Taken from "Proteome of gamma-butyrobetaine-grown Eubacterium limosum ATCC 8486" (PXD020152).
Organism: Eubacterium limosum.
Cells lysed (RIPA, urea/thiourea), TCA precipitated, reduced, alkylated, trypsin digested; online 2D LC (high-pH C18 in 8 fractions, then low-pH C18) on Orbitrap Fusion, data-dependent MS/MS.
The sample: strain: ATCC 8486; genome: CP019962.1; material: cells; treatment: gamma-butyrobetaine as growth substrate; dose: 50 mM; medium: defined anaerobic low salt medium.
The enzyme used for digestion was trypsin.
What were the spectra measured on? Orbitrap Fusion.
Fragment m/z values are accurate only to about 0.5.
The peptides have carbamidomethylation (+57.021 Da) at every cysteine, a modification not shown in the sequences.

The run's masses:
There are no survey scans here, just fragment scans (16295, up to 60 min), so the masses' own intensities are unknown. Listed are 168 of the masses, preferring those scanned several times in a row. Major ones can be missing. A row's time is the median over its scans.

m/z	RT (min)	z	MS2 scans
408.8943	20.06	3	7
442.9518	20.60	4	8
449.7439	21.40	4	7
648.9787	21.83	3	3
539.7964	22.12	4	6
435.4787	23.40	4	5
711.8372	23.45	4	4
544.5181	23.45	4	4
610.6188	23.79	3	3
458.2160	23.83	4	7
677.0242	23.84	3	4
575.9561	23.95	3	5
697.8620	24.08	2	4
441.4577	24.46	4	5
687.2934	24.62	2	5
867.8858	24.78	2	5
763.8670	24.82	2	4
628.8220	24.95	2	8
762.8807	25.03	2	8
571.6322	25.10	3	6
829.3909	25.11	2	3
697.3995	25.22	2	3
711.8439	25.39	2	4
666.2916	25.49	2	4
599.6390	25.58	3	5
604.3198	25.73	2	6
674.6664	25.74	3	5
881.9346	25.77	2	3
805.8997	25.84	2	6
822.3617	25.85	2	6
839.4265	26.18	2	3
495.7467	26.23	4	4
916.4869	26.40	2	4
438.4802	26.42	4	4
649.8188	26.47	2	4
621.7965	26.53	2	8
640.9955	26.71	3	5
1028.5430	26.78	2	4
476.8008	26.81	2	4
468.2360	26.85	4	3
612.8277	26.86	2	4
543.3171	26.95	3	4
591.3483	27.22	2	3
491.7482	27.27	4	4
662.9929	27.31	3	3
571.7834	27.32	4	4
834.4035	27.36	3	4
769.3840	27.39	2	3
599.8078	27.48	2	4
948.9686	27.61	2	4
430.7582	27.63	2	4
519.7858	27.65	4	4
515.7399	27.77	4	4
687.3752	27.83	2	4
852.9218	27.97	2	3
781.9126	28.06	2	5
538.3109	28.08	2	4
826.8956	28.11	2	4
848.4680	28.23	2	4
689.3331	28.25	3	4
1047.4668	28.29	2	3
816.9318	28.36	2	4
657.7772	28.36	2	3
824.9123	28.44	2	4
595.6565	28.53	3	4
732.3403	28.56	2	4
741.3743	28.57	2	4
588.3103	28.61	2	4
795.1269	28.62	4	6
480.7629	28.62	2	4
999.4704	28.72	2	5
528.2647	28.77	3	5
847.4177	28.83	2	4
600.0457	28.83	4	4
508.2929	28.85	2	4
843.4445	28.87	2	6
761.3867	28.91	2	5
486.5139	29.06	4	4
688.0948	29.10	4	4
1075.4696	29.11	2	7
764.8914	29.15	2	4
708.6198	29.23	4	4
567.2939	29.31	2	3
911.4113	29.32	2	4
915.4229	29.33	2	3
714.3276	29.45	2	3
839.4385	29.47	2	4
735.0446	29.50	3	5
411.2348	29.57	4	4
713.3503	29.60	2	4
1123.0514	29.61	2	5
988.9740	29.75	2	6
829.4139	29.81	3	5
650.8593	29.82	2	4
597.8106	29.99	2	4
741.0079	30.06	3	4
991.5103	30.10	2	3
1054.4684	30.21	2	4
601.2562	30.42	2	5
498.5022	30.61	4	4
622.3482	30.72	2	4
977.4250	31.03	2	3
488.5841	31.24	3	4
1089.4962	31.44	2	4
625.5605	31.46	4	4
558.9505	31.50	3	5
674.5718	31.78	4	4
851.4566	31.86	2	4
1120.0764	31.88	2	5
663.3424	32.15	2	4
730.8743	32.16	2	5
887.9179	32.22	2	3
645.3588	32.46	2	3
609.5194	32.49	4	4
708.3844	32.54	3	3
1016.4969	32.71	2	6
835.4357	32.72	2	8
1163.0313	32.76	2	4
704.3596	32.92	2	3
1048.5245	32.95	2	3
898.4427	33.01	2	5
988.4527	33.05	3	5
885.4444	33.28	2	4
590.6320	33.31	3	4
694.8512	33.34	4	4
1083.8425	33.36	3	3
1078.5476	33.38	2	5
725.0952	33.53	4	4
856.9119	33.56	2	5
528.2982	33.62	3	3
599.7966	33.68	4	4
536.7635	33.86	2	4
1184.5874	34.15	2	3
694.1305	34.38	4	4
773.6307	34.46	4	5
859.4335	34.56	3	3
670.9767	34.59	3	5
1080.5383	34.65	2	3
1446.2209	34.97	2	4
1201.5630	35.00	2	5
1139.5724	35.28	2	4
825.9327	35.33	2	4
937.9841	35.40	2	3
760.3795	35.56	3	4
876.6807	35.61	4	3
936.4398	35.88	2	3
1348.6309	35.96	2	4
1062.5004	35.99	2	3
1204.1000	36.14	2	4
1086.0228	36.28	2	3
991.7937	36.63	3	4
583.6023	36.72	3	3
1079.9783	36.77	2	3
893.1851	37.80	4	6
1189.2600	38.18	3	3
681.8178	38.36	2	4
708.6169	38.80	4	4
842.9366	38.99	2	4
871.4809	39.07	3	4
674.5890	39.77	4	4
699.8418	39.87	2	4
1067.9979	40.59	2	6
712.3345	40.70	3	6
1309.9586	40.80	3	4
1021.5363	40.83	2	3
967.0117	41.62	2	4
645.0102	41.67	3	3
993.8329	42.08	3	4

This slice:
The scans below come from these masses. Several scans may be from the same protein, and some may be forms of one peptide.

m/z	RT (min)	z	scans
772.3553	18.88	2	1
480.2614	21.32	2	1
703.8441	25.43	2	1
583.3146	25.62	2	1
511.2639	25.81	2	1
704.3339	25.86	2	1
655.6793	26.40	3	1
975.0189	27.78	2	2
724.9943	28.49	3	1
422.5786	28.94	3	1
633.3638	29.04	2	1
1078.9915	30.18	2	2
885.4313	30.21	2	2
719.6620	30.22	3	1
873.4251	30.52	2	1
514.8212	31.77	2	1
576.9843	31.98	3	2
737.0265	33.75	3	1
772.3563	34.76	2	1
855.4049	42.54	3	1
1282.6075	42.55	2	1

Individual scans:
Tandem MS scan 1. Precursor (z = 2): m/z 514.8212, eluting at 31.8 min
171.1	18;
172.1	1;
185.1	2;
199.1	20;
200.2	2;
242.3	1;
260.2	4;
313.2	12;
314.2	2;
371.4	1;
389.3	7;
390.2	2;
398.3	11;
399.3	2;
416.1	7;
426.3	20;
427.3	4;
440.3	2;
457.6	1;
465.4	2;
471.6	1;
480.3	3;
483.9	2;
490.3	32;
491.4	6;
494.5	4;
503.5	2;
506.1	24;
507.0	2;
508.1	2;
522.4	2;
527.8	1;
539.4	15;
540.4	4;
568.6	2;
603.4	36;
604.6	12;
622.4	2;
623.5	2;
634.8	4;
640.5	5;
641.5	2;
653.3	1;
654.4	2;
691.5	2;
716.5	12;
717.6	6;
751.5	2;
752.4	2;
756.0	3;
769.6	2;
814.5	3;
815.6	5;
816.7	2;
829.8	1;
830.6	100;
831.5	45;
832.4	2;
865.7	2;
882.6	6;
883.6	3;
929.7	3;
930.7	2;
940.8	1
Fragment assignments: 260.2 -> y(2) | 389.3 -> y(3) | 490.3 -> y(4) | 603.4 -> y(5) | 716.5 -> y(6) | 830.6 -> y(7) | 929.7 -> y(8) | 465.4 -> y(8)²⁺ | 199.1 -> b(2) | 313.2 -> b(3) | 426.3 -> b(4) | 539.4 -> b(5) | 640.5 -> b(6) | 769.6 -> b(7) | 882.6 -> b(8) | 622.4 -> b(6)-H2O | 171.1 -> a(2) | 398.3 -> a(4) | 506.1 -> precursor-H2O²⁺ | 390.2 -> y(3) isotope | 427.3 -> b(4) isotope | 491.4 -> y(4) isotope | 540.4 -> b(5) isotope | 604.6 -> y(5) isotope | 641.5 -> b(6) isotope | 717.6 -> y(6) isotope | 831.5 -> y(7) isotope | 883.6 -> b(8) isotope | 930.7 -> y(8) isotope
First choice: VVNILTELK
ID confidence: firm, 99%

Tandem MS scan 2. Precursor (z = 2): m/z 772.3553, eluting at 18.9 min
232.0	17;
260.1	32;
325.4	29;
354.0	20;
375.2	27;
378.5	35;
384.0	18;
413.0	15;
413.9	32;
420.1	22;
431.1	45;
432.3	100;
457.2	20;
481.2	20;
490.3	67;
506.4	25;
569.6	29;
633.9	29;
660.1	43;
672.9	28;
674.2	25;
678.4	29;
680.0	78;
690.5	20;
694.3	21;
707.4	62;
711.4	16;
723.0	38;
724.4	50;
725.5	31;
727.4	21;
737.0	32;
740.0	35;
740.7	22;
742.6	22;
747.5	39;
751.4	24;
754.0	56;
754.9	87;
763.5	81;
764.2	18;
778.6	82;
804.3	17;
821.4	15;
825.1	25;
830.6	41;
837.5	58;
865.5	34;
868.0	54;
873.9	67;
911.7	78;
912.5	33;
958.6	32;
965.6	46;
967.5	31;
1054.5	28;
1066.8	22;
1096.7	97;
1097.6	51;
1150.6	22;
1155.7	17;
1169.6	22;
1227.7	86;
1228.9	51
Fragment assignments: 375.2 -> y(3) | 490.3 -> y(4) | 724.4 -> y(6) | 837.5 -> y(7) | 965.6 -> y(8) | 1096.7 -> y(9) | 1227.7 -> y(10) | 680.0 -> y(11)²⁺ | 707.4 -> b(6) | 1054.5 -> b(9) | 1169.6 -> b(10) | 763.5 -> precursor-H2O²⁺ | 1097.6 -> y(9) isotope | 1228.9 -> y(10) isotope
First choice: NAMMMQIYADVTR
ID confidence: firm, 99%

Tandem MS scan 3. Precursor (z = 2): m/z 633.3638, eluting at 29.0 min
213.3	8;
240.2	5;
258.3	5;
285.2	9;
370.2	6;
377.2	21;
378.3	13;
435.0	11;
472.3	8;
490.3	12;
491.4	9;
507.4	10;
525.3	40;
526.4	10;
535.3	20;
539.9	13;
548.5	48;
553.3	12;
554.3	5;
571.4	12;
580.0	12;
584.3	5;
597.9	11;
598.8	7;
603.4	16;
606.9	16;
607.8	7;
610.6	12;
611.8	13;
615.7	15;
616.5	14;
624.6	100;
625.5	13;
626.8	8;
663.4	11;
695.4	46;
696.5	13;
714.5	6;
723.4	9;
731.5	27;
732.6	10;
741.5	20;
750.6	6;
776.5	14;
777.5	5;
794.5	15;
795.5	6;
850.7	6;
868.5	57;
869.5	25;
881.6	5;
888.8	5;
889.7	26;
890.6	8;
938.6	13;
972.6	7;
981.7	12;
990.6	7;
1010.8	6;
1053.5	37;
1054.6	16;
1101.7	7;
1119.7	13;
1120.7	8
Fragment assignments: 377.2 -> y(3) | 490.3 -> y(4) | 603.4 -> y(5) | 731.5 -> y(6) | 868.5 -> y(7) | 435.0 -> y(7)²⁺ | 981.7 -> y(8) | 548.5 -> y(9)²⁺ | 285.2 -> b(3) | 535.3 -> b(5) | 663.4 -> b(6) | 776.5 -> b(7) | 889.7 -> b(8) | 990.6 -> b(9) | 1119.7 -> b(10) | 258.3 -> y(2)-H2O | 472.3 -> y(4)-H2O | 714.5 -> y(6)-NH3 | 972.6 -> b(9)-H2O | 1101.7 -> b(10)-H2O | 370.2 -> a(4) | 507.4 -> a(5) | 624.6 -> precursor-H2O²⁺ | 732.6 -> y(6) isotope | 777.5 -> b(7) isotope | 869.5 -> y(7) isotope | 890.6 -> b(8) isotope | 1120.7 -> b(10) isotope
First choice: GLNLHQILTEK
ID confidence: firm, 99%

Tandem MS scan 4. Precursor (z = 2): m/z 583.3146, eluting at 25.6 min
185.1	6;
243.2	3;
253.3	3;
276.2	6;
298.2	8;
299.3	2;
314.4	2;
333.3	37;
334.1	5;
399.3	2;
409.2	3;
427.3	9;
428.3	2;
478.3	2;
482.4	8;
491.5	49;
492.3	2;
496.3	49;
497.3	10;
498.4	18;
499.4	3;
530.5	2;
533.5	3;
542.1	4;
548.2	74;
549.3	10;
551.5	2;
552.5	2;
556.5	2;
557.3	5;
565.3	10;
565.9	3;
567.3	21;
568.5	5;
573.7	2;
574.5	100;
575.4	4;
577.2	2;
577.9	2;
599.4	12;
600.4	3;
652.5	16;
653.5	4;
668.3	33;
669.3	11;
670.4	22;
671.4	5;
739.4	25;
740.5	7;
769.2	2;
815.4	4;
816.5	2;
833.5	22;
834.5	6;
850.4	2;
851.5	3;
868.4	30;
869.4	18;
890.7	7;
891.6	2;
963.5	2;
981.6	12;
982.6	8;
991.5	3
Fragment assignments: 276.2 -> y(2) | 333.3 -> y(3) | 496.3 -> y(4) | 567.3 -> y(5) | 668.3 -> y(6) | 739.4 -> y(7) | 868.4 -> y(8) | 981.6 -> y(9) | 491.5 -> y(9)²⁺ | 548.2 -> y(10)²⁺ | 185.1 -> b(2) | 298.2 -> b(3) | 427.3 -> b(4) | 498.4 -> b(5) | 599.4 -> b(6) | 670.4 -> b(7) | 833.5 -> b(8) | 991.5 -> b(10) | 478.3 -> y(4)-H2O | 850.4 -> y(8)-H2O | 851.5 -> y(8)-NH3 | 409.2 -> b(4)-H2O | 652.5 -> b(7)-H2O | 815.4 -> b(8)-H2O | 399.3 -> a(4) | 574.5 -> precursor-H2O²⁺ | 428.3 -> b(4) isotope | 497.3 -> y(4) isotope | 499.4 -> b(5) isotope | 568.5 -> y(5) isotope | 600.4 -> b(6) isotope | 653.5 -> b(7)-H2O isotope | 669.3 -> y(6) isotope | 671.4 -> b(7) isotope | 740.5 -> y(7) isotope | 816.5 -> b(8)-H2O isotope | 834.5 -> b(8) isotope | 869.4 -> y(8) isotope | 982.6 -> y(9) isotope
First choice: ALIEATAYGTR
ID confidence: firm, 99%

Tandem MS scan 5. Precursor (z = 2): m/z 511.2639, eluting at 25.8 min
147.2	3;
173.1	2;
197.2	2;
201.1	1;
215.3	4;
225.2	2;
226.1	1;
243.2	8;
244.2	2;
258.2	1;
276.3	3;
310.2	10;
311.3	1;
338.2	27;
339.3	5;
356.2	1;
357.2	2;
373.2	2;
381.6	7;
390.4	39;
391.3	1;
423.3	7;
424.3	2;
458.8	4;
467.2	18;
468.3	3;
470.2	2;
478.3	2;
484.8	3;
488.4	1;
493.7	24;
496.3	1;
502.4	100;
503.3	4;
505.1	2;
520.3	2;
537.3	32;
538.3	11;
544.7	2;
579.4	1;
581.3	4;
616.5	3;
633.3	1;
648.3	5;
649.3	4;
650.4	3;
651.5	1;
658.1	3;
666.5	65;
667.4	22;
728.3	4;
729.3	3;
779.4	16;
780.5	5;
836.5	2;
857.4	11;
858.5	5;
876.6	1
Fragment assignments: 147.2 -> y(1) | 276.3 -> y(2) | 423.3 -> y(3) | 537.3 -> y(4) | 666.5 -> y(5) | 779.4 -> y(6) | 390.4 -> y(6)²⁺ | 243.2 -> b(2) | 648.3 -> y(5)-H2O | 225.2 -> b(2)-H2O | 338.2 -> b(3)-H2O | 467.2 -> b(4)-H2O | 581.3 -> b(5)-H2O | 728.3 -> b(6)-H2O | 857.4 -> b(7)-H2O | 215.3 -> a(2) | 502.4 -> precursor-H2O²⁺ | 424.3 -> y(3) isotope | 468.3 -> b(4)-H2O isotope | 538.3 -> y(4) isotope | 667.4 -> y(5) isotope | 729.3 -> b(6)-H2O isotope | 780.5 -> y(6) isotope
First choice: EIIENFEK
ID confidence: firm, 99%

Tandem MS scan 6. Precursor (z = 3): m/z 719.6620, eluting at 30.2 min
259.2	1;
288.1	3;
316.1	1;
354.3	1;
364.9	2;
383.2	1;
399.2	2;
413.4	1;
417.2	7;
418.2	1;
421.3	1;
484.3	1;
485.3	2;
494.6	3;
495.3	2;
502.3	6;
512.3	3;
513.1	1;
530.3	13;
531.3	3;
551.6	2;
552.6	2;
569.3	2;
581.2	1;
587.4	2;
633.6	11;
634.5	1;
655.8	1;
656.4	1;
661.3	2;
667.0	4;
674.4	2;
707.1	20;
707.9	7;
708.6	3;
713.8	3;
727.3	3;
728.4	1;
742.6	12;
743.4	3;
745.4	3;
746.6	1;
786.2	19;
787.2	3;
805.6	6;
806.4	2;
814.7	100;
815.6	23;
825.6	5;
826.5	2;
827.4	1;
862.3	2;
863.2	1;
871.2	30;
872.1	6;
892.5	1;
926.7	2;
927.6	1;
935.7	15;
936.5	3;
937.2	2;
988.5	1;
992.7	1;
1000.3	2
Fragment assignments: 364.9 -> y(6)²⁺ | 825.6 -> y(7) | 633.6 -> y(10)²⁺ | 707.1 -> y(11)²⁺ | 742.6 -> y(12)²⁺ | 786.2 -> y(13)²⁺ | 814.7 -> y(14)²⁺ | 871.2 -> y(15)²⁺ | 935.7 -> y(16)²⁺ | 288.1 -> b(3) | 417.2 -> b(4) | 530.3 -> b(5) | 587.4 -> b(6) | 674.4 -> b(7) | 745.4 -> b(8) | 399.2 -> b(4)-H2O | 512.3 -> b(5)-H2O | 569.3 -> b(6)-H2O | 727.3 -> b(8)-H2O | 713.8 -> precursor-H2O³⁺ | 418.2 -> b(4) isotope | 531.3 -> b(5) isotope | 746.6 -> b(8) isotope | 826.5 -> y(7) isotope
First choice: TGEEIGSAFYNYPHAVMDR
ID confidence: firm, 99%

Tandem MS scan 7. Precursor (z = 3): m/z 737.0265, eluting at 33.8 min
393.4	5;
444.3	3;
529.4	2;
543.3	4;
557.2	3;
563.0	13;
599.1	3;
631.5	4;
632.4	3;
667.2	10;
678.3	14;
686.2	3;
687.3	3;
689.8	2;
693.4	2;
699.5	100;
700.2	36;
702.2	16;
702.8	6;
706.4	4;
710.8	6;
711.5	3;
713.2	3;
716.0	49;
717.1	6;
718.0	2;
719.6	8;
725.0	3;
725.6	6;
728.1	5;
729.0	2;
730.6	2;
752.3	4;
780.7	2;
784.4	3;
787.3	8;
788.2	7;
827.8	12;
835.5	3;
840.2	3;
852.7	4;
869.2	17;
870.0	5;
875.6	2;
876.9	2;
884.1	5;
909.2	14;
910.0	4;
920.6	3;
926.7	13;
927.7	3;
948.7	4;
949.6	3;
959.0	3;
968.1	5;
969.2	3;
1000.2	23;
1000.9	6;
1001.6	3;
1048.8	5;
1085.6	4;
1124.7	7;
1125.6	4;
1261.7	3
Fragment assignments: 393.4 -> y(3) | 784.4 -> y(6) | 1124.7 -> y(9) | 563.0 -> y(9)²⁺ | 1261.7 -> y(10) | 631.5 -> y(10)²⁺ | 787.3 -> y(13)²⁺ | 869.2 -> y(14)²⁺ | 926.7 -> y(15)²⁺ | 1000.2 -> y(16)²⁺ | 667.2 -> y(16)³⁺ | 699.5 -> y(17)³⁺ | 1085.6 -> b(9) | 543.3 -> b(9)²⁺ | 909.2 -> b(15)²⁺ | 1125.6 -> y(9) isotope
First choice: LPM(ox)DYALQHPQDYLDVFK
ID confidence: firm, 99%

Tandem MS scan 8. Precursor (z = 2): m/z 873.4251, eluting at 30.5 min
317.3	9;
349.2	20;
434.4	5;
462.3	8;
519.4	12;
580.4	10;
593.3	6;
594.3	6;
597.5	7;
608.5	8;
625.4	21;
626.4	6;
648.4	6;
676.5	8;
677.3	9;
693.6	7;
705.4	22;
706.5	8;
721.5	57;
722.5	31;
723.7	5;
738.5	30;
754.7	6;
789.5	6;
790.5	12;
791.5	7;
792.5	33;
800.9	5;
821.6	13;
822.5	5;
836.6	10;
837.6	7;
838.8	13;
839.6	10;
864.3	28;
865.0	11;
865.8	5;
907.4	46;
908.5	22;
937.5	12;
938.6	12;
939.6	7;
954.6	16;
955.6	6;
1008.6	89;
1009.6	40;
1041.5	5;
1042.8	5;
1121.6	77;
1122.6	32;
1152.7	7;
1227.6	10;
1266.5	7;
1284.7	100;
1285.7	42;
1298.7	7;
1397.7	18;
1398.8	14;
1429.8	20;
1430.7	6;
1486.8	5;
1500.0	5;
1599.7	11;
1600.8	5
Fragment assignments: 317.3 -> y(3) | 519.4 -> y(5) | 648.4 -> y(6) | 705.4 -> y(7) | 792.5 -> y(8) | 907.4 -> y(9) | 1008.6 -> y(10) | 1121.6 -> y(11) | 1284.7 -> y(12) | 1397.7 -> y(13) | 349.2 -> b(3) | 462.3 -> b(4) | 625.4 -> b(5) | 738.5 -> b(6) | 954.6 -> b(8) | 1041.5 -> b(9) | 1227.6 -> b(11) | 1298.7 -> b(12) | 1429.8 -> b(13) | 1486.8 -> b(14) | 1599.7 -> b(15) | 608.5 -> b(5)-NH3 | 721.5 -> b(6)-NH3 | 821.6 -> b(7)-H2O | 937.5 -> b(8)-NH3 | 434.4 -> a(4) | 597.5 -> a(5) | 864.3 -> precursor-H2O²⁺ | 626.4 -> b(5) isotope | 706.5 -> y(7) isotope | 722.5 -> b(6)-NH3 isotope | 908.5 -> y(9) isotope | 955.6 -> b(8) isotope | 1009.6 -> y(10) isotope | 1122.6 -> y(11) isotope | 1285.7 -> y(12) isotope | 1398.8 -> y(13) isotope | 1430.7 -> b(13) isotope | 1600.8 -> b(15) isotope
First choice: YGQIYLTDSGEAMGIK
ID confidence: firm, 99%

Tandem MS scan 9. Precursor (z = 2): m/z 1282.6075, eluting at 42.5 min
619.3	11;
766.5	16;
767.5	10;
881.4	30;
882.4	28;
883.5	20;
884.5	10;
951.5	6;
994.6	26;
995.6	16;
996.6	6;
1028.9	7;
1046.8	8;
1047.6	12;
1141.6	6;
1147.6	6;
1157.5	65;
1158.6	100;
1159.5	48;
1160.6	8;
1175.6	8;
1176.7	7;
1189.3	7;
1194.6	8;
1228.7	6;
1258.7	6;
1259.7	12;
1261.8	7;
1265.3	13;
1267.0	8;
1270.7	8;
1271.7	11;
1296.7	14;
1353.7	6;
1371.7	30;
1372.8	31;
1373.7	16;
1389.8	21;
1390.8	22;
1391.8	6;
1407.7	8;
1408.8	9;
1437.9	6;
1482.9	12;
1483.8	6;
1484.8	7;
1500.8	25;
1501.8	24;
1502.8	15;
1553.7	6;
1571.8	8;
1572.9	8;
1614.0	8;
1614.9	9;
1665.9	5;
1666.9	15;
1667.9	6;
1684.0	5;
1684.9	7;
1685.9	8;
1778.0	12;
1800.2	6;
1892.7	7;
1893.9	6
Fragment assignments: 619.3 -> y(5) | 766.5 -> y(6) | 881.4 -> y(7) | 994.6 -> y(8) | 1157.5 -> y(9) | 1270.7 -> y(10) | 1371.7 -> y(11) | 1500.8 -> y(12) | 1614.0 -> y(13) | 951.5 -> b(8) | 1407.7 -> b(12) | 1684.0 -> b(14) | 1353.7 -> y(11)-H2O | 1389.8 -> b(12)-H2O | 1665.9 -> b(14)-H2O | 1175.6 -> b(10)-H2O or y(19)²⁺ | 767.5 -> y(6) isotope | 995.6 -> y(8) isotope | 1372.8 -> y(11) isotope | 1501.8 -> y(12) isotope | 1614.9 -> y(13) isotope
First choice: LTESIEDYIETIYLDFSQDNR
ID confidence: firm, 99%

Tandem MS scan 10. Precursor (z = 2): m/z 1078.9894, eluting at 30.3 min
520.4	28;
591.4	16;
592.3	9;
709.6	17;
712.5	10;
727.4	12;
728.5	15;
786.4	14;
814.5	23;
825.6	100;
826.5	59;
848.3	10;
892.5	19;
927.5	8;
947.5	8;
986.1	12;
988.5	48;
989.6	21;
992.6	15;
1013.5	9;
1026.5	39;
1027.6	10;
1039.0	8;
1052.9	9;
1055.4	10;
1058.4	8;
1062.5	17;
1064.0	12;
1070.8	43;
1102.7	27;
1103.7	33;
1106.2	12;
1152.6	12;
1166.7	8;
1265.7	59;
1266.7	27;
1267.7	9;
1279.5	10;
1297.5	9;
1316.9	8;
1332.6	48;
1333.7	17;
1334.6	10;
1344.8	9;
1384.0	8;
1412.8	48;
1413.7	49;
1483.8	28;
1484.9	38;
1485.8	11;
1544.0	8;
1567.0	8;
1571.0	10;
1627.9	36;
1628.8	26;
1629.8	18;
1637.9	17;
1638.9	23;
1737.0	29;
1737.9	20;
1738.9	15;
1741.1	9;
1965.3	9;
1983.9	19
Fragment assignments: 520.4 -> y(4) | 591.4 -> y(5) | 728.5 -> y(6) | 825.6 -> y(7) | 988.5 -> y(8) | 1102.7 -> y(9) | 1265.7 -> y(10) | 1412.8 -> y(11) | 1483.8 -> y(12) | 1627.9 -> y(14) | 814.5 -> y(14)²⁺ | 1741.1 -> y(15) | 892.5 -> b(9) | 1332.6 -> b(12) | 1637.9 -> b(15) | 1737.0 -> b(16) | 727.4 -> b(8)-H2O | 1152.6 -> b(11)-NH3 | 826.5 -> y(7) isotope | 989.6 -> y(8) isotope | 1266.7 -> y(10) isotope | 1333.7 -> b(12) isotope | 1413.7 -> y(11) isotope | 1628.8 -> y(14) isotope | 1737.9 -> b(16) isotope
First choice: TGEEIGSAFYNYPHAVMDR
ID confidence: firm, 99%

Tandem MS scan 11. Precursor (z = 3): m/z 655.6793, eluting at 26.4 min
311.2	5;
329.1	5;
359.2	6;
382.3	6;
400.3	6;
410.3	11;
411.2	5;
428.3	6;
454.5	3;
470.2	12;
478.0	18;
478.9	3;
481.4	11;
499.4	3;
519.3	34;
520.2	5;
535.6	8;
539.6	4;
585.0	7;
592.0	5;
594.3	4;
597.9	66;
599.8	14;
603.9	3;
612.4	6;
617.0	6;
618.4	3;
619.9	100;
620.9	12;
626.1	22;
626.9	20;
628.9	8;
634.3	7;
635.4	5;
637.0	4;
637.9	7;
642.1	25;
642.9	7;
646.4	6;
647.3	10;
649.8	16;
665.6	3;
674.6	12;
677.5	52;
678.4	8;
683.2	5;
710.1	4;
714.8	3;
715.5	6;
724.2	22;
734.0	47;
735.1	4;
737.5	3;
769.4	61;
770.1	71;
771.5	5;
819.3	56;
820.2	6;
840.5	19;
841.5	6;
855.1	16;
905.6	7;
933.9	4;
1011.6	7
Fragment assignments: 519.3 -> y(5) | 618.4 -> y(6) | 478.0 -> y(10)²⁺ | 535.6 -> y(11)²⁺ | 585.0 -> y(12)²⁺ | 642.1 -> y(13)²⁺ | 677.5 -> y(14)²⁺ | 734.0 -> y(15)²⁺ | 769.4 -> y(16)²⁺ | 819.3 -> y(17)²⁺ | 329.1 -> b(4) | 428.3 -> b(5) | 499.4 -> b(6) | 612.4 -> b(7) | 1011.6 -> b(11) | 674.6 -> b(15)²⁺ | 724.2 -> b(16)²⁺ | 311.2 -> b(4)-H2O | 410.3 -> b(5)-H2O | 481.4 -> b(6)-H2O | 594.3 -> b(7)-H2O | 649.8 -> precursor-H2O³⁺ | 520.2 -> y(5) isotope
First choice: VGTAVAIANVDAHAGVPGAM(ox)K
ID confidence: firm, 98%

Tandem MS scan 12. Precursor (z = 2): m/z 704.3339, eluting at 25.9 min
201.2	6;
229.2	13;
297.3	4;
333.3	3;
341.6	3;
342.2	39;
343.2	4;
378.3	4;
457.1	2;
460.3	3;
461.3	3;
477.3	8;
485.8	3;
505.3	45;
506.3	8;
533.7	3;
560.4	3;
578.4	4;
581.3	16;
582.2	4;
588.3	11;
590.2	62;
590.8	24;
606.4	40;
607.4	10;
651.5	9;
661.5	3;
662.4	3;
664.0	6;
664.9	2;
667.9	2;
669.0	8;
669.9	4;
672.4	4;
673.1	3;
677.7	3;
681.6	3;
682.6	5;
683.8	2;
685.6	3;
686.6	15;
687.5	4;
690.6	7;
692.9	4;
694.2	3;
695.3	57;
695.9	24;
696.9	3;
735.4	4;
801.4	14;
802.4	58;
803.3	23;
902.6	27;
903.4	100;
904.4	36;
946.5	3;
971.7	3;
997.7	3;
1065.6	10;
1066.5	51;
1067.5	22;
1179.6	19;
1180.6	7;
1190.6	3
Fragment assignments: 333.3 -> y(3) | 802.4 -> y(7) | 903.4 -> y(8) | 1066.5 -> y(9) | 1179.6 -> y(10) | 590.2 -> y(10)²⁺ | 229.2 -> b(2) | 342.2 -> b(3) | 505.3 -> b(4) | 606.4 -> b(5) | 946.5 -> b(8) | 1190.6 -> b(10) | 581.3 -> y(10)-H2O²⁺ | 588.3 -> b(5)-H2O | 477.3 -> a(4) | 578.4 -> a(5) | 695.3 -> precursor-H2O²⁺ | 506.3 -> b(4) isotope | 607.4 -> b(5) isotope | 803.3 -> y(7) isotope | 904.4 -> y(8) isotope | 1067.5 -> y(9) isotope | 1180.6 -> y(10) isotope
First choice: DILYTPNEEN(deam)AK
ID confidence: good, 95%

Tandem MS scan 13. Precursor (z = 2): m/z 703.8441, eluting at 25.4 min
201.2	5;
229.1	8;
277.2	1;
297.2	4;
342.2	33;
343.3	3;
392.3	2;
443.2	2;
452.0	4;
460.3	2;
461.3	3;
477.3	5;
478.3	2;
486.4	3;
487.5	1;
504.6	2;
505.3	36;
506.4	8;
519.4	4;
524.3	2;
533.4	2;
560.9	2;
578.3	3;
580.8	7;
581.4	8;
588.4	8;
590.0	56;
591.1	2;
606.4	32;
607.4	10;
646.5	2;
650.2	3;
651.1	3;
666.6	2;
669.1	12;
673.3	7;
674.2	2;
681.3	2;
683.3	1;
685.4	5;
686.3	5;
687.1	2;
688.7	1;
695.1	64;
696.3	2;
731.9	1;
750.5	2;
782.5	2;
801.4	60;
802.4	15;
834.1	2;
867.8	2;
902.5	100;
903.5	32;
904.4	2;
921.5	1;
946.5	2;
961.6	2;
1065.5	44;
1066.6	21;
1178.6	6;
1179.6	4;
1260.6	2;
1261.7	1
Compared with scan 12, the neutral mass is about 0.98 Da lighter. Shared peaks include that scan's b(2), b(3), b(4), b(5), b(8) and y(10)²⁺.
Fragment assignments: 461.3 -> y(4) | 801.4 -> y(7) | 902.5 -> y(8) | 452.0 -> y(8)²⁺ | 1065.5 -> y(9) | 533.4 -> y(9)²⁺ | 1178.6 -> y(10) | 590.0 -> y(10)²⁺ | 229.1 -> b(2) | 342.2 -> b(3) | 505.3 -> b(4) | 606.4 -> b(5) | 946.5 -> b(8) | 1260.6 -> b(11) | 580.8 -> y(10)-H2O²⁺ | 588.4 -> b(5)-H2O | 685.4 -> b(6)-H2O | 477.3 -> a(4) | 578.3 -> a(5) | 695.1 -> precursor-H2O²⁺ | 506.4 -> b(4) isotope | 607.4 -> b(5) isotope | 802.4 -> y(7) isotope | 903.5 -> y(8) isotope | 1066.6 -> y(9) isotope | 1179.6 -> y(10) isotope | 1261.7 -> b(11) isotope
First choice: DILYTPNEENAK
ID confidence: firm, 99%

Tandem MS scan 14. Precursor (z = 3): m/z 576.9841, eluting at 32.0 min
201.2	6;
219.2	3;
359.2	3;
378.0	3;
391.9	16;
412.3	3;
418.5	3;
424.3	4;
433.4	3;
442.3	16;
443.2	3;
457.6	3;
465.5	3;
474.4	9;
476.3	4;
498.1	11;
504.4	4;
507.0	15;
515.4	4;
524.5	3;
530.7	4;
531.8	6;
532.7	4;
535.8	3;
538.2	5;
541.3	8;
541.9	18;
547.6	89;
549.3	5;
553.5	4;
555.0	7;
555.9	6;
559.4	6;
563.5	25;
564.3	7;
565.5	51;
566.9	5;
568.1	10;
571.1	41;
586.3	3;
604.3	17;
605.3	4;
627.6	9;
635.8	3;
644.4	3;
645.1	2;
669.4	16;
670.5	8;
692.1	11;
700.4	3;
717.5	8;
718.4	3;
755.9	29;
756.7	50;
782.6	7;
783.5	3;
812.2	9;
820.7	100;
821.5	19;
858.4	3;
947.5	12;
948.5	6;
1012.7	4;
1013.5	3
Fragment assignments: 219.2 -> y(2) | 476.3 -> y(4) | 604.3 -> y(5) | 717.5 -> y(6) | 947.5 -> y(8) | 474.4 -> y(8)²⁺ | 530.7 -> y(9)²⁺ | 644.4 -> y(11)²⁺ | 669.4 -> b(6) | 782.6 -> b(7) | 391.9 -> b(7)²⁺ | 1012.7 -> b(9) | 507.0 -> b(9)²⁺ | 563.5 -> b(10)²⁺ | 627.6 -> b(11)²⁺ | 692.1 -> b(12)²⁺ | 755.9 -> b(13)²⁺ | 820.7 -> b(14)²⁺ | 547.6 -> b(14)³⁺ | 201.2 -> y(2)-H2O | 586.3 -> y(5)-H2O | 700.4 -> y(6)-NH3 | 498.1 -> b(9)-H2O²⁺ | 442.3 -> b(4) or b(8)²⁺ | 571.1 -> precursor-H2O³⁺ | 605.3 -> y(5) isotope | 670.5 -> b(6) isotope | 718.4 -> y(6) isotope | 783.5 -> b(7) isotope | 948.5 -> y(8) isotope
First choice: DKVVNILTELKEQEA
ID confidence: firm, 99%

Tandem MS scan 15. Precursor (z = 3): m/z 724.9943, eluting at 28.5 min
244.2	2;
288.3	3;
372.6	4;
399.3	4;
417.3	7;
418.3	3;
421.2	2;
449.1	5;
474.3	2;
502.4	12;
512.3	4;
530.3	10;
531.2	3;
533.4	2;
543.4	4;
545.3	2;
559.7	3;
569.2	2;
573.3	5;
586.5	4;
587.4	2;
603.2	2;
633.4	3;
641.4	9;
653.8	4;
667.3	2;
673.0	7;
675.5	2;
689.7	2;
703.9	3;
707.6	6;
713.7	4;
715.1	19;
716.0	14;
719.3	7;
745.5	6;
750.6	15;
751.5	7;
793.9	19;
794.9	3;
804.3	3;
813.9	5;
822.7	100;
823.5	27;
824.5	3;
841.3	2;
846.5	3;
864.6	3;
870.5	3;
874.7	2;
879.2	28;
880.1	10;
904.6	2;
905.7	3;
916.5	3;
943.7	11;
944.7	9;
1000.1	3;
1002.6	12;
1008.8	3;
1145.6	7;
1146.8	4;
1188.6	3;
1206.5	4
Against scan 6, this peptide measures about 16.00 Da heavier. The peaks in common include scan 6's b(3), b(4), b(5) and b(8). Shifted by that mass, divided by the ion's charge: scan 6's y(10)²⁺ to 641.4, y(11)²⁺ to 715.1, y(12)²⁺ to 750.6, y(13)²⁺ to 793.9, y(14)²⁺ to 822.7.
Fragment assignments: 641.4 -> y(10)²⁺ | 715.1 -> y(11)²⁺ | 750.6 -> y(12)²⁺ | 793.9 -> y(13)²⁺ | 822.7 -> y(14)²⁺ | 879.2 -> y(15)²⁺ | 943.7 -> y(16)²⁺ | 288.3 -> b(3) | 417.3 -> b(4) | 530.3 -> b(5) | 745.5 -> b(8) | 399.3 -> b(4)-H2O | 512.3 -> b(5)-H2O | 502.4 -> a(5) | 418.3 -> b(4) isotope | 531.2 -> b(5) isotope
First choice: TGEEIGSAFYNYPHAVM(ox)DR
ID confidence: firm, 99%

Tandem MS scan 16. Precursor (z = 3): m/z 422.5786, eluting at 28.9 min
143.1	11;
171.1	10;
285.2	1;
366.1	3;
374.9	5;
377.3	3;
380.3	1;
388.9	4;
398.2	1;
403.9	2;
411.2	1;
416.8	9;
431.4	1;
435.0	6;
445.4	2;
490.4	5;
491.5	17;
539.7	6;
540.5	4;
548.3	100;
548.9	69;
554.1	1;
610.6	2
Same neutral mass as scan 3, at another charge and at about the same time. The peaks in common include that scan's b(3), y(3), y(4), y(7)²⁺ and y(9)²⁺.
Fragment assignments: 377.3 -> y(3) | 490.4 -> y(4) | 435.0 -> y(7)²⁺ | 491.5 -> y(8)²⁺ | 548.3 -> y(9)²⁺ | 171.1 -> b(2) | 285.2 -> b(3) | 388.9 -> b(7)²⁺ | 445.4 -> b(8)²⁺ | 143.1 -> a(2) | 416.8 -> precursor-H2O³⁺
First choice: GLNLHQILTEK
ID confidence: firm, 99%

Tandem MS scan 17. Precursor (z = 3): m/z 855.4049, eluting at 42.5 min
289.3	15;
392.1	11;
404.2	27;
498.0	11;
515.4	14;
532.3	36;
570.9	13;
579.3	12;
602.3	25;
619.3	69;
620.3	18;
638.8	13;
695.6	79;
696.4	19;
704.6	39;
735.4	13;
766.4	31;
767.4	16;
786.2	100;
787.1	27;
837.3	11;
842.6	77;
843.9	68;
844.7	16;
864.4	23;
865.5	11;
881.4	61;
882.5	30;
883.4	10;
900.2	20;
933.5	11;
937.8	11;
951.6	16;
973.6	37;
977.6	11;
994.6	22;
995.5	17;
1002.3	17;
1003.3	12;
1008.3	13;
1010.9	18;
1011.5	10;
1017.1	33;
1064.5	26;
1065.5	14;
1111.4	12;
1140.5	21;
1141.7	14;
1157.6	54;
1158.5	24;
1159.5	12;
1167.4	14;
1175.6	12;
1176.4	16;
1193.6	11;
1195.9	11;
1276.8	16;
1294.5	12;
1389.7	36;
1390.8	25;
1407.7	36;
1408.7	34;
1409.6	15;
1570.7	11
Same neutral mass as scan 9, at another charge and at about the same time. Shared peaks include scan 9's b(8), b(12), y(5), y(6), y(7), y(8) and y(9).
Fragment assignments: 289.3 -> y(2) | 404.2 -> y(3) | 532.3 -> y(4) | 619.3 -> y(5) | 766.4 -> y(6) | 881.4 -> y(7) | 994.6 -> y(8) | 498.0 -> y(8)²⁺ | 1157.6 -> y(9) | 579.3 -> y(9)²⁺ | 1010.9 -> y(16)²⁺ | 1111.4 -> y(18)²⁺ | 951.6 -> b(8) | 1064.5 -> b(9) | 1193.6 -> b(10) | 1294.5 -> b(11) | 1407.7 -> b(12) | 704.6 -> b(12)²⁺ | 1570.7 -> b(13) | 786.2 -> b(13)²⁺ | 842.6 -> b(14)²⁺ | 900.2 -> b(15)²⁺ | 973.6 -> b(16)²⁺ | 1017.1 -> b(17)²⁺ | 1195.9 -> b(20)²⁺ | 602.3 -> y(5)-NH3 | 864.4 -> y(7)-NH3 | 1140.5 -> y(9)-NH3 | 933.5 -> b(8)-H2O | 638.8 -> b(11)-H2O²⁺ | 1389.7 -> b(12)-H2O | 695.6 -> b(12)-H2O²⁺ | 1175.6 -> y(19)²⁺ or b(10)-H2O | 620.3 -> y(5) isotope | 767.4 -> y(6) isotope | 865.5 -> y(7)-NH3 isotope | 882.5 -> y(7) isotope | 995.5 -> y(8) isotope | 1065.5 -> b(9) isotope | 1158.5 -> y(9) isotope | 1390.8 -> b(12)-H2O isotope | 1408.7 -> b(12) isotope
First choice: LTESIEDYIETIYLDFSQDNR
ID confidence: firm, 99%

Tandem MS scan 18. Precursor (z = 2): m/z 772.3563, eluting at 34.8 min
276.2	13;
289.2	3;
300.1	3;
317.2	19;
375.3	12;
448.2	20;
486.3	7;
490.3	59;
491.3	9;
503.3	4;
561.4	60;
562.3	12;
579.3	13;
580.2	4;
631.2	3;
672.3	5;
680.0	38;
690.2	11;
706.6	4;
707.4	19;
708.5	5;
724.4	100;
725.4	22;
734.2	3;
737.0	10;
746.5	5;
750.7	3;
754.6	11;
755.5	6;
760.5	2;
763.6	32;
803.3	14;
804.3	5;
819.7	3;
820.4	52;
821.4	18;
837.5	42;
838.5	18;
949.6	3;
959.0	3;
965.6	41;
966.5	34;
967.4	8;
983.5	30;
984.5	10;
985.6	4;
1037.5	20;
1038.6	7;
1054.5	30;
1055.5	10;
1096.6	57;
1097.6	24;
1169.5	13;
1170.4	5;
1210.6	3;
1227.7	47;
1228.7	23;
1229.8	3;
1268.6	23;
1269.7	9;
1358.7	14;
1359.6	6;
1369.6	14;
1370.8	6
Same precursor as scan 2, but 16 min later. The peaks in common include scan 2's y(3), y(4), y(6), y(7), y(8), y(9), y(10) and y(11)²⁺.
Fragment assignments: 276.2 -> y(2) | 375.3 -> y(3) | 490.3 -> y(4) | 561.4 -> y(5) | 724.4 -> y(6) | 837.5 -> y(7) | 965.6 -> y(8) | 1096.6 -> y(9) | 1227.7 -> y(10) | 1358.7 -> y(11) | 680.0 -> y(11)²⁺ | 317.2 -> b(3) | 448.2 -> b(4) | 579.3 -> b(5) | 707.4 -> b(6) | 820.4 -> b(7) | 983.5 -> b(8) | 1054.5 -> b(9) | 1169.5 -> b(10) | 1268.6 -> b(11) | 1369.6 -> b(12) | 1210.6 -> y(10)-NH3 | 300.1 -> b(3)-NH3 | 803.3 -> b(7)-NH3 | 1037.5 -> b(9)-NH3 | 289.2 -> a(3) | 763.6 -> precursor-H2O²⁺ | 491.3 -> y(4) isotope | 580.2 -> b(5) isotope | 708.5 -> b(6) isotope | 725.4 -> y(6) isotope | 804.3 -> b(7)-NH3 isotope | 821.4 -> b(7) isotope | 838.5 -> y(7) isotope | 984.5 -> b(8) isotope | 1038.6 -> b(9)-NH3 isotope | 1055.5 -> b(9) isotope | 1097.6 -> y(9) isotope | 1170.4 -> b(10) isotope | 1228.7 -> y(10) isotope | 1269.7 -> b(11) isotope | 1359.6 -> y(11) isotope | 1370.8 -> b(12) isotope
First choice: NAMMMQIYADVTR
ID confidence: firm, 99%

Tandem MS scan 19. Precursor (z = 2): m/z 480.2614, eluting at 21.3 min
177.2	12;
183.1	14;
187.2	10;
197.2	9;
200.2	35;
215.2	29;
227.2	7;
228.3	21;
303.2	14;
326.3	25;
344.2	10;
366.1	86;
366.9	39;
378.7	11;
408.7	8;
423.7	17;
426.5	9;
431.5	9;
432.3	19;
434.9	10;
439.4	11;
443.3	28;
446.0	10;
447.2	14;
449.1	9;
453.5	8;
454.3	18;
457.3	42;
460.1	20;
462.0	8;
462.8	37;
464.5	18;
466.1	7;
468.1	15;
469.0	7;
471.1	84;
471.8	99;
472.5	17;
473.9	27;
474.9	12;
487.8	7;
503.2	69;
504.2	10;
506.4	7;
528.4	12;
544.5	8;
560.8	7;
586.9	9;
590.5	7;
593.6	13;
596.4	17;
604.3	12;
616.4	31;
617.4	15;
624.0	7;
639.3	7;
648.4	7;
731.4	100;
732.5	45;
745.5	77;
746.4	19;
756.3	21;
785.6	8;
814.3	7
Fragment assignments: 303.2 -> y(2) | 432.3 -> y(3) | 503.2 -> y(4) | 616.4 -> y(5) | 745.5 -> y(6) | 215.2 -> b(2) | 344.2 -> b(3) | 457.3 -> b(4) | 528.4 -> b(5) | 785.6 -> b(7) | 197.2 -> b(2)-H2O | 326.3 -> b(3)-H2O | 439.4 -> b(4)-H2O | 639.3 -> b(6)-H2O | 187.2 -> a(2) | 471.1 -> precursor-H2O²⁺ | 504.2 -> y(4) isotope | 617.4 -> y(5) isotope | 746.4 -> y(6) isotope
First choice: LTEIAEQR
ID confidence: firm, 99%

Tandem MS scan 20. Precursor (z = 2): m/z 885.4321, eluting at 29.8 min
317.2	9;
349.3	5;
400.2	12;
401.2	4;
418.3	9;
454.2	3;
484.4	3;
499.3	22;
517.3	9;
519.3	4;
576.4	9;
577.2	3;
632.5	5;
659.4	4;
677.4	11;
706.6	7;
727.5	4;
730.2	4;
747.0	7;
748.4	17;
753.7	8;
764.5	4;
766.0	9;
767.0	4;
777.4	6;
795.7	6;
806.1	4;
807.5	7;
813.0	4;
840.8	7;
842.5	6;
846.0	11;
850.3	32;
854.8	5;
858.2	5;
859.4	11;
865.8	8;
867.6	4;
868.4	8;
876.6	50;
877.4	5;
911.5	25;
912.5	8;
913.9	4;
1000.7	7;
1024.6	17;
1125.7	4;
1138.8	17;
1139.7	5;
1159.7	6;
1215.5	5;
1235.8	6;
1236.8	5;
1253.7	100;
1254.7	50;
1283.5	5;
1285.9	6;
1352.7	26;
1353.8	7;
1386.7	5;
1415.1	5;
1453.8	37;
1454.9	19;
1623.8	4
Fragment assignments: 349.3 -> y(3) | 519.3 -> y(5) | 576.4 -> y(6) | 677.4 -> y(7) | 748.4 -> y(8) | 911.5 -> y(9) | 1024.6 -> y(10) | 1138.8 -> y(11) | 1253.7 -> y(12) | 1352.7 -> y(13) | 1453.8 -> y(14) | 727.5 -> y(14)²⁺ | 317.2 -> b(3) | 418.3 -> b(4) | 517.3 -> b(5) | 859.4 -> b(8) | 1623.8 -> b(16) | 659.4 -> y(7)-H2O | 1235.8 -> y(12)-H2O | 400.2 -> b(4)-H2O | 499.3 -> b(5)-H2O | 842.5 -> b(8)-NH3 | 876.6 -> precursor-H2O²⁺ | 912.5 -> y(9) isotope | 1139.7 -> y(11) isotope | 1236.8 -> y(12)-H2O isotope | 1254.7 -> y(12) isotope | 1353.8 -> y(13) isotope | 1454.9 -> y(14) isotope
First choice: CGVTVN(deam)NLYATGGIAMK
ID confidence: good, 90%
Other candidates: CGVTVNN(deam)LYATGGIAMK, speculative, 10%
Positional isomers that this scan does not fully resolve.

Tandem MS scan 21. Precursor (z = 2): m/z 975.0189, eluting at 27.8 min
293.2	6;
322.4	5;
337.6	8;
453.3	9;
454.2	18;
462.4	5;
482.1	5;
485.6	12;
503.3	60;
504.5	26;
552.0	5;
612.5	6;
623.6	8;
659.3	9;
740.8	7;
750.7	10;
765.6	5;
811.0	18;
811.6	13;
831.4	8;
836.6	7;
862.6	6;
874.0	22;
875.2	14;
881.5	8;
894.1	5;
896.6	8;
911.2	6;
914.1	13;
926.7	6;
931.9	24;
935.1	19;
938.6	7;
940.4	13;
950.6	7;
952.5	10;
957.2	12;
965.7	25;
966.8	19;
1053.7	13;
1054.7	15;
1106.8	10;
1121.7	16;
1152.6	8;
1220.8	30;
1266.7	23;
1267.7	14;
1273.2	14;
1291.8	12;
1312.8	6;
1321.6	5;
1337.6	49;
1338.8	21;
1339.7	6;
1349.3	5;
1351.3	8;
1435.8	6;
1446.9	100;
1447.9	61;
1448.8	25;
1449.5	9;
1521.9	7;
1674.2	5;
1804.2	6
Compared with scan 11, the neutral mass is about 15.99 Da lighter. Shared peaks include scan 11's b(7). Moved by the same mass, divided by the ion's charge: that scan's y(5) to 503.3, y(17)²⁺ to 811.0.
Fragment assignments: 503.3 -> y(5) | 659.3 -> y(7) | 938.6 -> y(10) | 1053.7 -> y(11) | 1152.6 -> y(12) | 1266.7 -> y(13) | 1337.6 -> y(14) | 1521.9 -> y(16) | 811.0 -> y(17)²⁺ | 612.5 -> b(7) | 896.6 -> b(10) | 1446.9 -> b(16) | 836.6 -> b(19)²⁺ | 1054.7 -> a(12) | 504.5 -> y(5) isotope | 1267.7 -> y(13) isotope | 1338.8 -> y(14) isotope | 1447.9 -> b(16) isotope
First choice: VGTAVAIANVDAHAGVPGAMK
ID confidence: firm, 99%

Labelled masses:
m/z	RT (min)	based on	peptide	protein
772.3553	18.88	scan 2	NAMMMQIYADVTR	araB
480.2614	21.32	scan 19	LTEIAEQR	araB
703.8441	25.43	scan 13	DILYTPNEENAK	araB
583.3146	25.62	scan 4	ALIEATAYGTR	araB
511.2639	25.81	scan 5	EIIENFEK	araB
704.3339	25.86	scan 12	DILYTPNEEN(deam)AK	araB
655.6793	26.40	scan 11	VGTAVAIANVDAHAGVPGAM(ox)K	araB
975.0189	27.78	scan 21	VGTAVAIANVDAHAGVPGAMK	araB
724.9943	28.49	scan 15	TGEEIGSAFYNYPHAVM(ox)DR	araB
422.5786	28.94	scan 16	GLNLHQILTEK	araB
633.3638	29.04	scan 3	GLNLHQILTEK	araB
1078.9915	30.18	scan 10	TGEEIGSAFYNYPHAVMDR	araB
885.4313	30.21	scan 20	CGVTVN(deam)NLYATGGIAMK (site uncertain)	araB
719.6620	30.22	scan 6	TGEEIGSAFYNYPHAVMDR	araB
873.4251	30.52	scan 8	YGQIYLTDSGEAMGIK	Metal-dependent transcriptional regulator (A0ABT5UIU7)
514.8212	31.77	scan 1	VVNILTELK	NADH-quinone oxidoreductase subunit E (A0AAC9QUD2)
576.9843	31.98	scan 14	DKVVNILTELKEQEA	NADH-quinone oxidoreductase subunit E (A0AAC9QUD2)
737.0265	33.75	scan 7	LPM(ox)DYALQHPQDYLDVFK	araB
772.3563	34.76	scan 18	NAMMMQIYADVTR	araB
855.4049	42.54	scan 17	LTESIEDYIETIYLDFSQDNR	Metal-dependent transcriptional regulator (A0ABT5UIU7)
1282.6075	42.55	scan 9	LTESIEDYIETIYLDFSQDNR	Metal-dependent transcriptional regulator (A0ABT5UIU7)

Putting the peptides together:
- Scans 1 and 14: 2 peptides of NADH-quinone oxidoreductase subunit E (B2M23_10125, A0AAC9QUD2). These scans cover residues 158-172 of its 172 residues.
- Scans 2, 3, 4, 5, 6, 7, 10, 11, 12, 13, 15, 16, 18, 19, 20 and 21: 10 peptides of Ribulokinase (araB, A0AAC9QUT7). These scans cover residues 24-42, 50-67, 135-142, 261-281, 357-367, 415-463 and 509-520 of its 556 residues.
- Scans 8, 9 and 17: 2 peptides of Metal-dependent transcriptional regulator (PTZ04_00940, A0ABT5UIU7). These scans cover residues 7-27 and 63-78 of its 128 residues.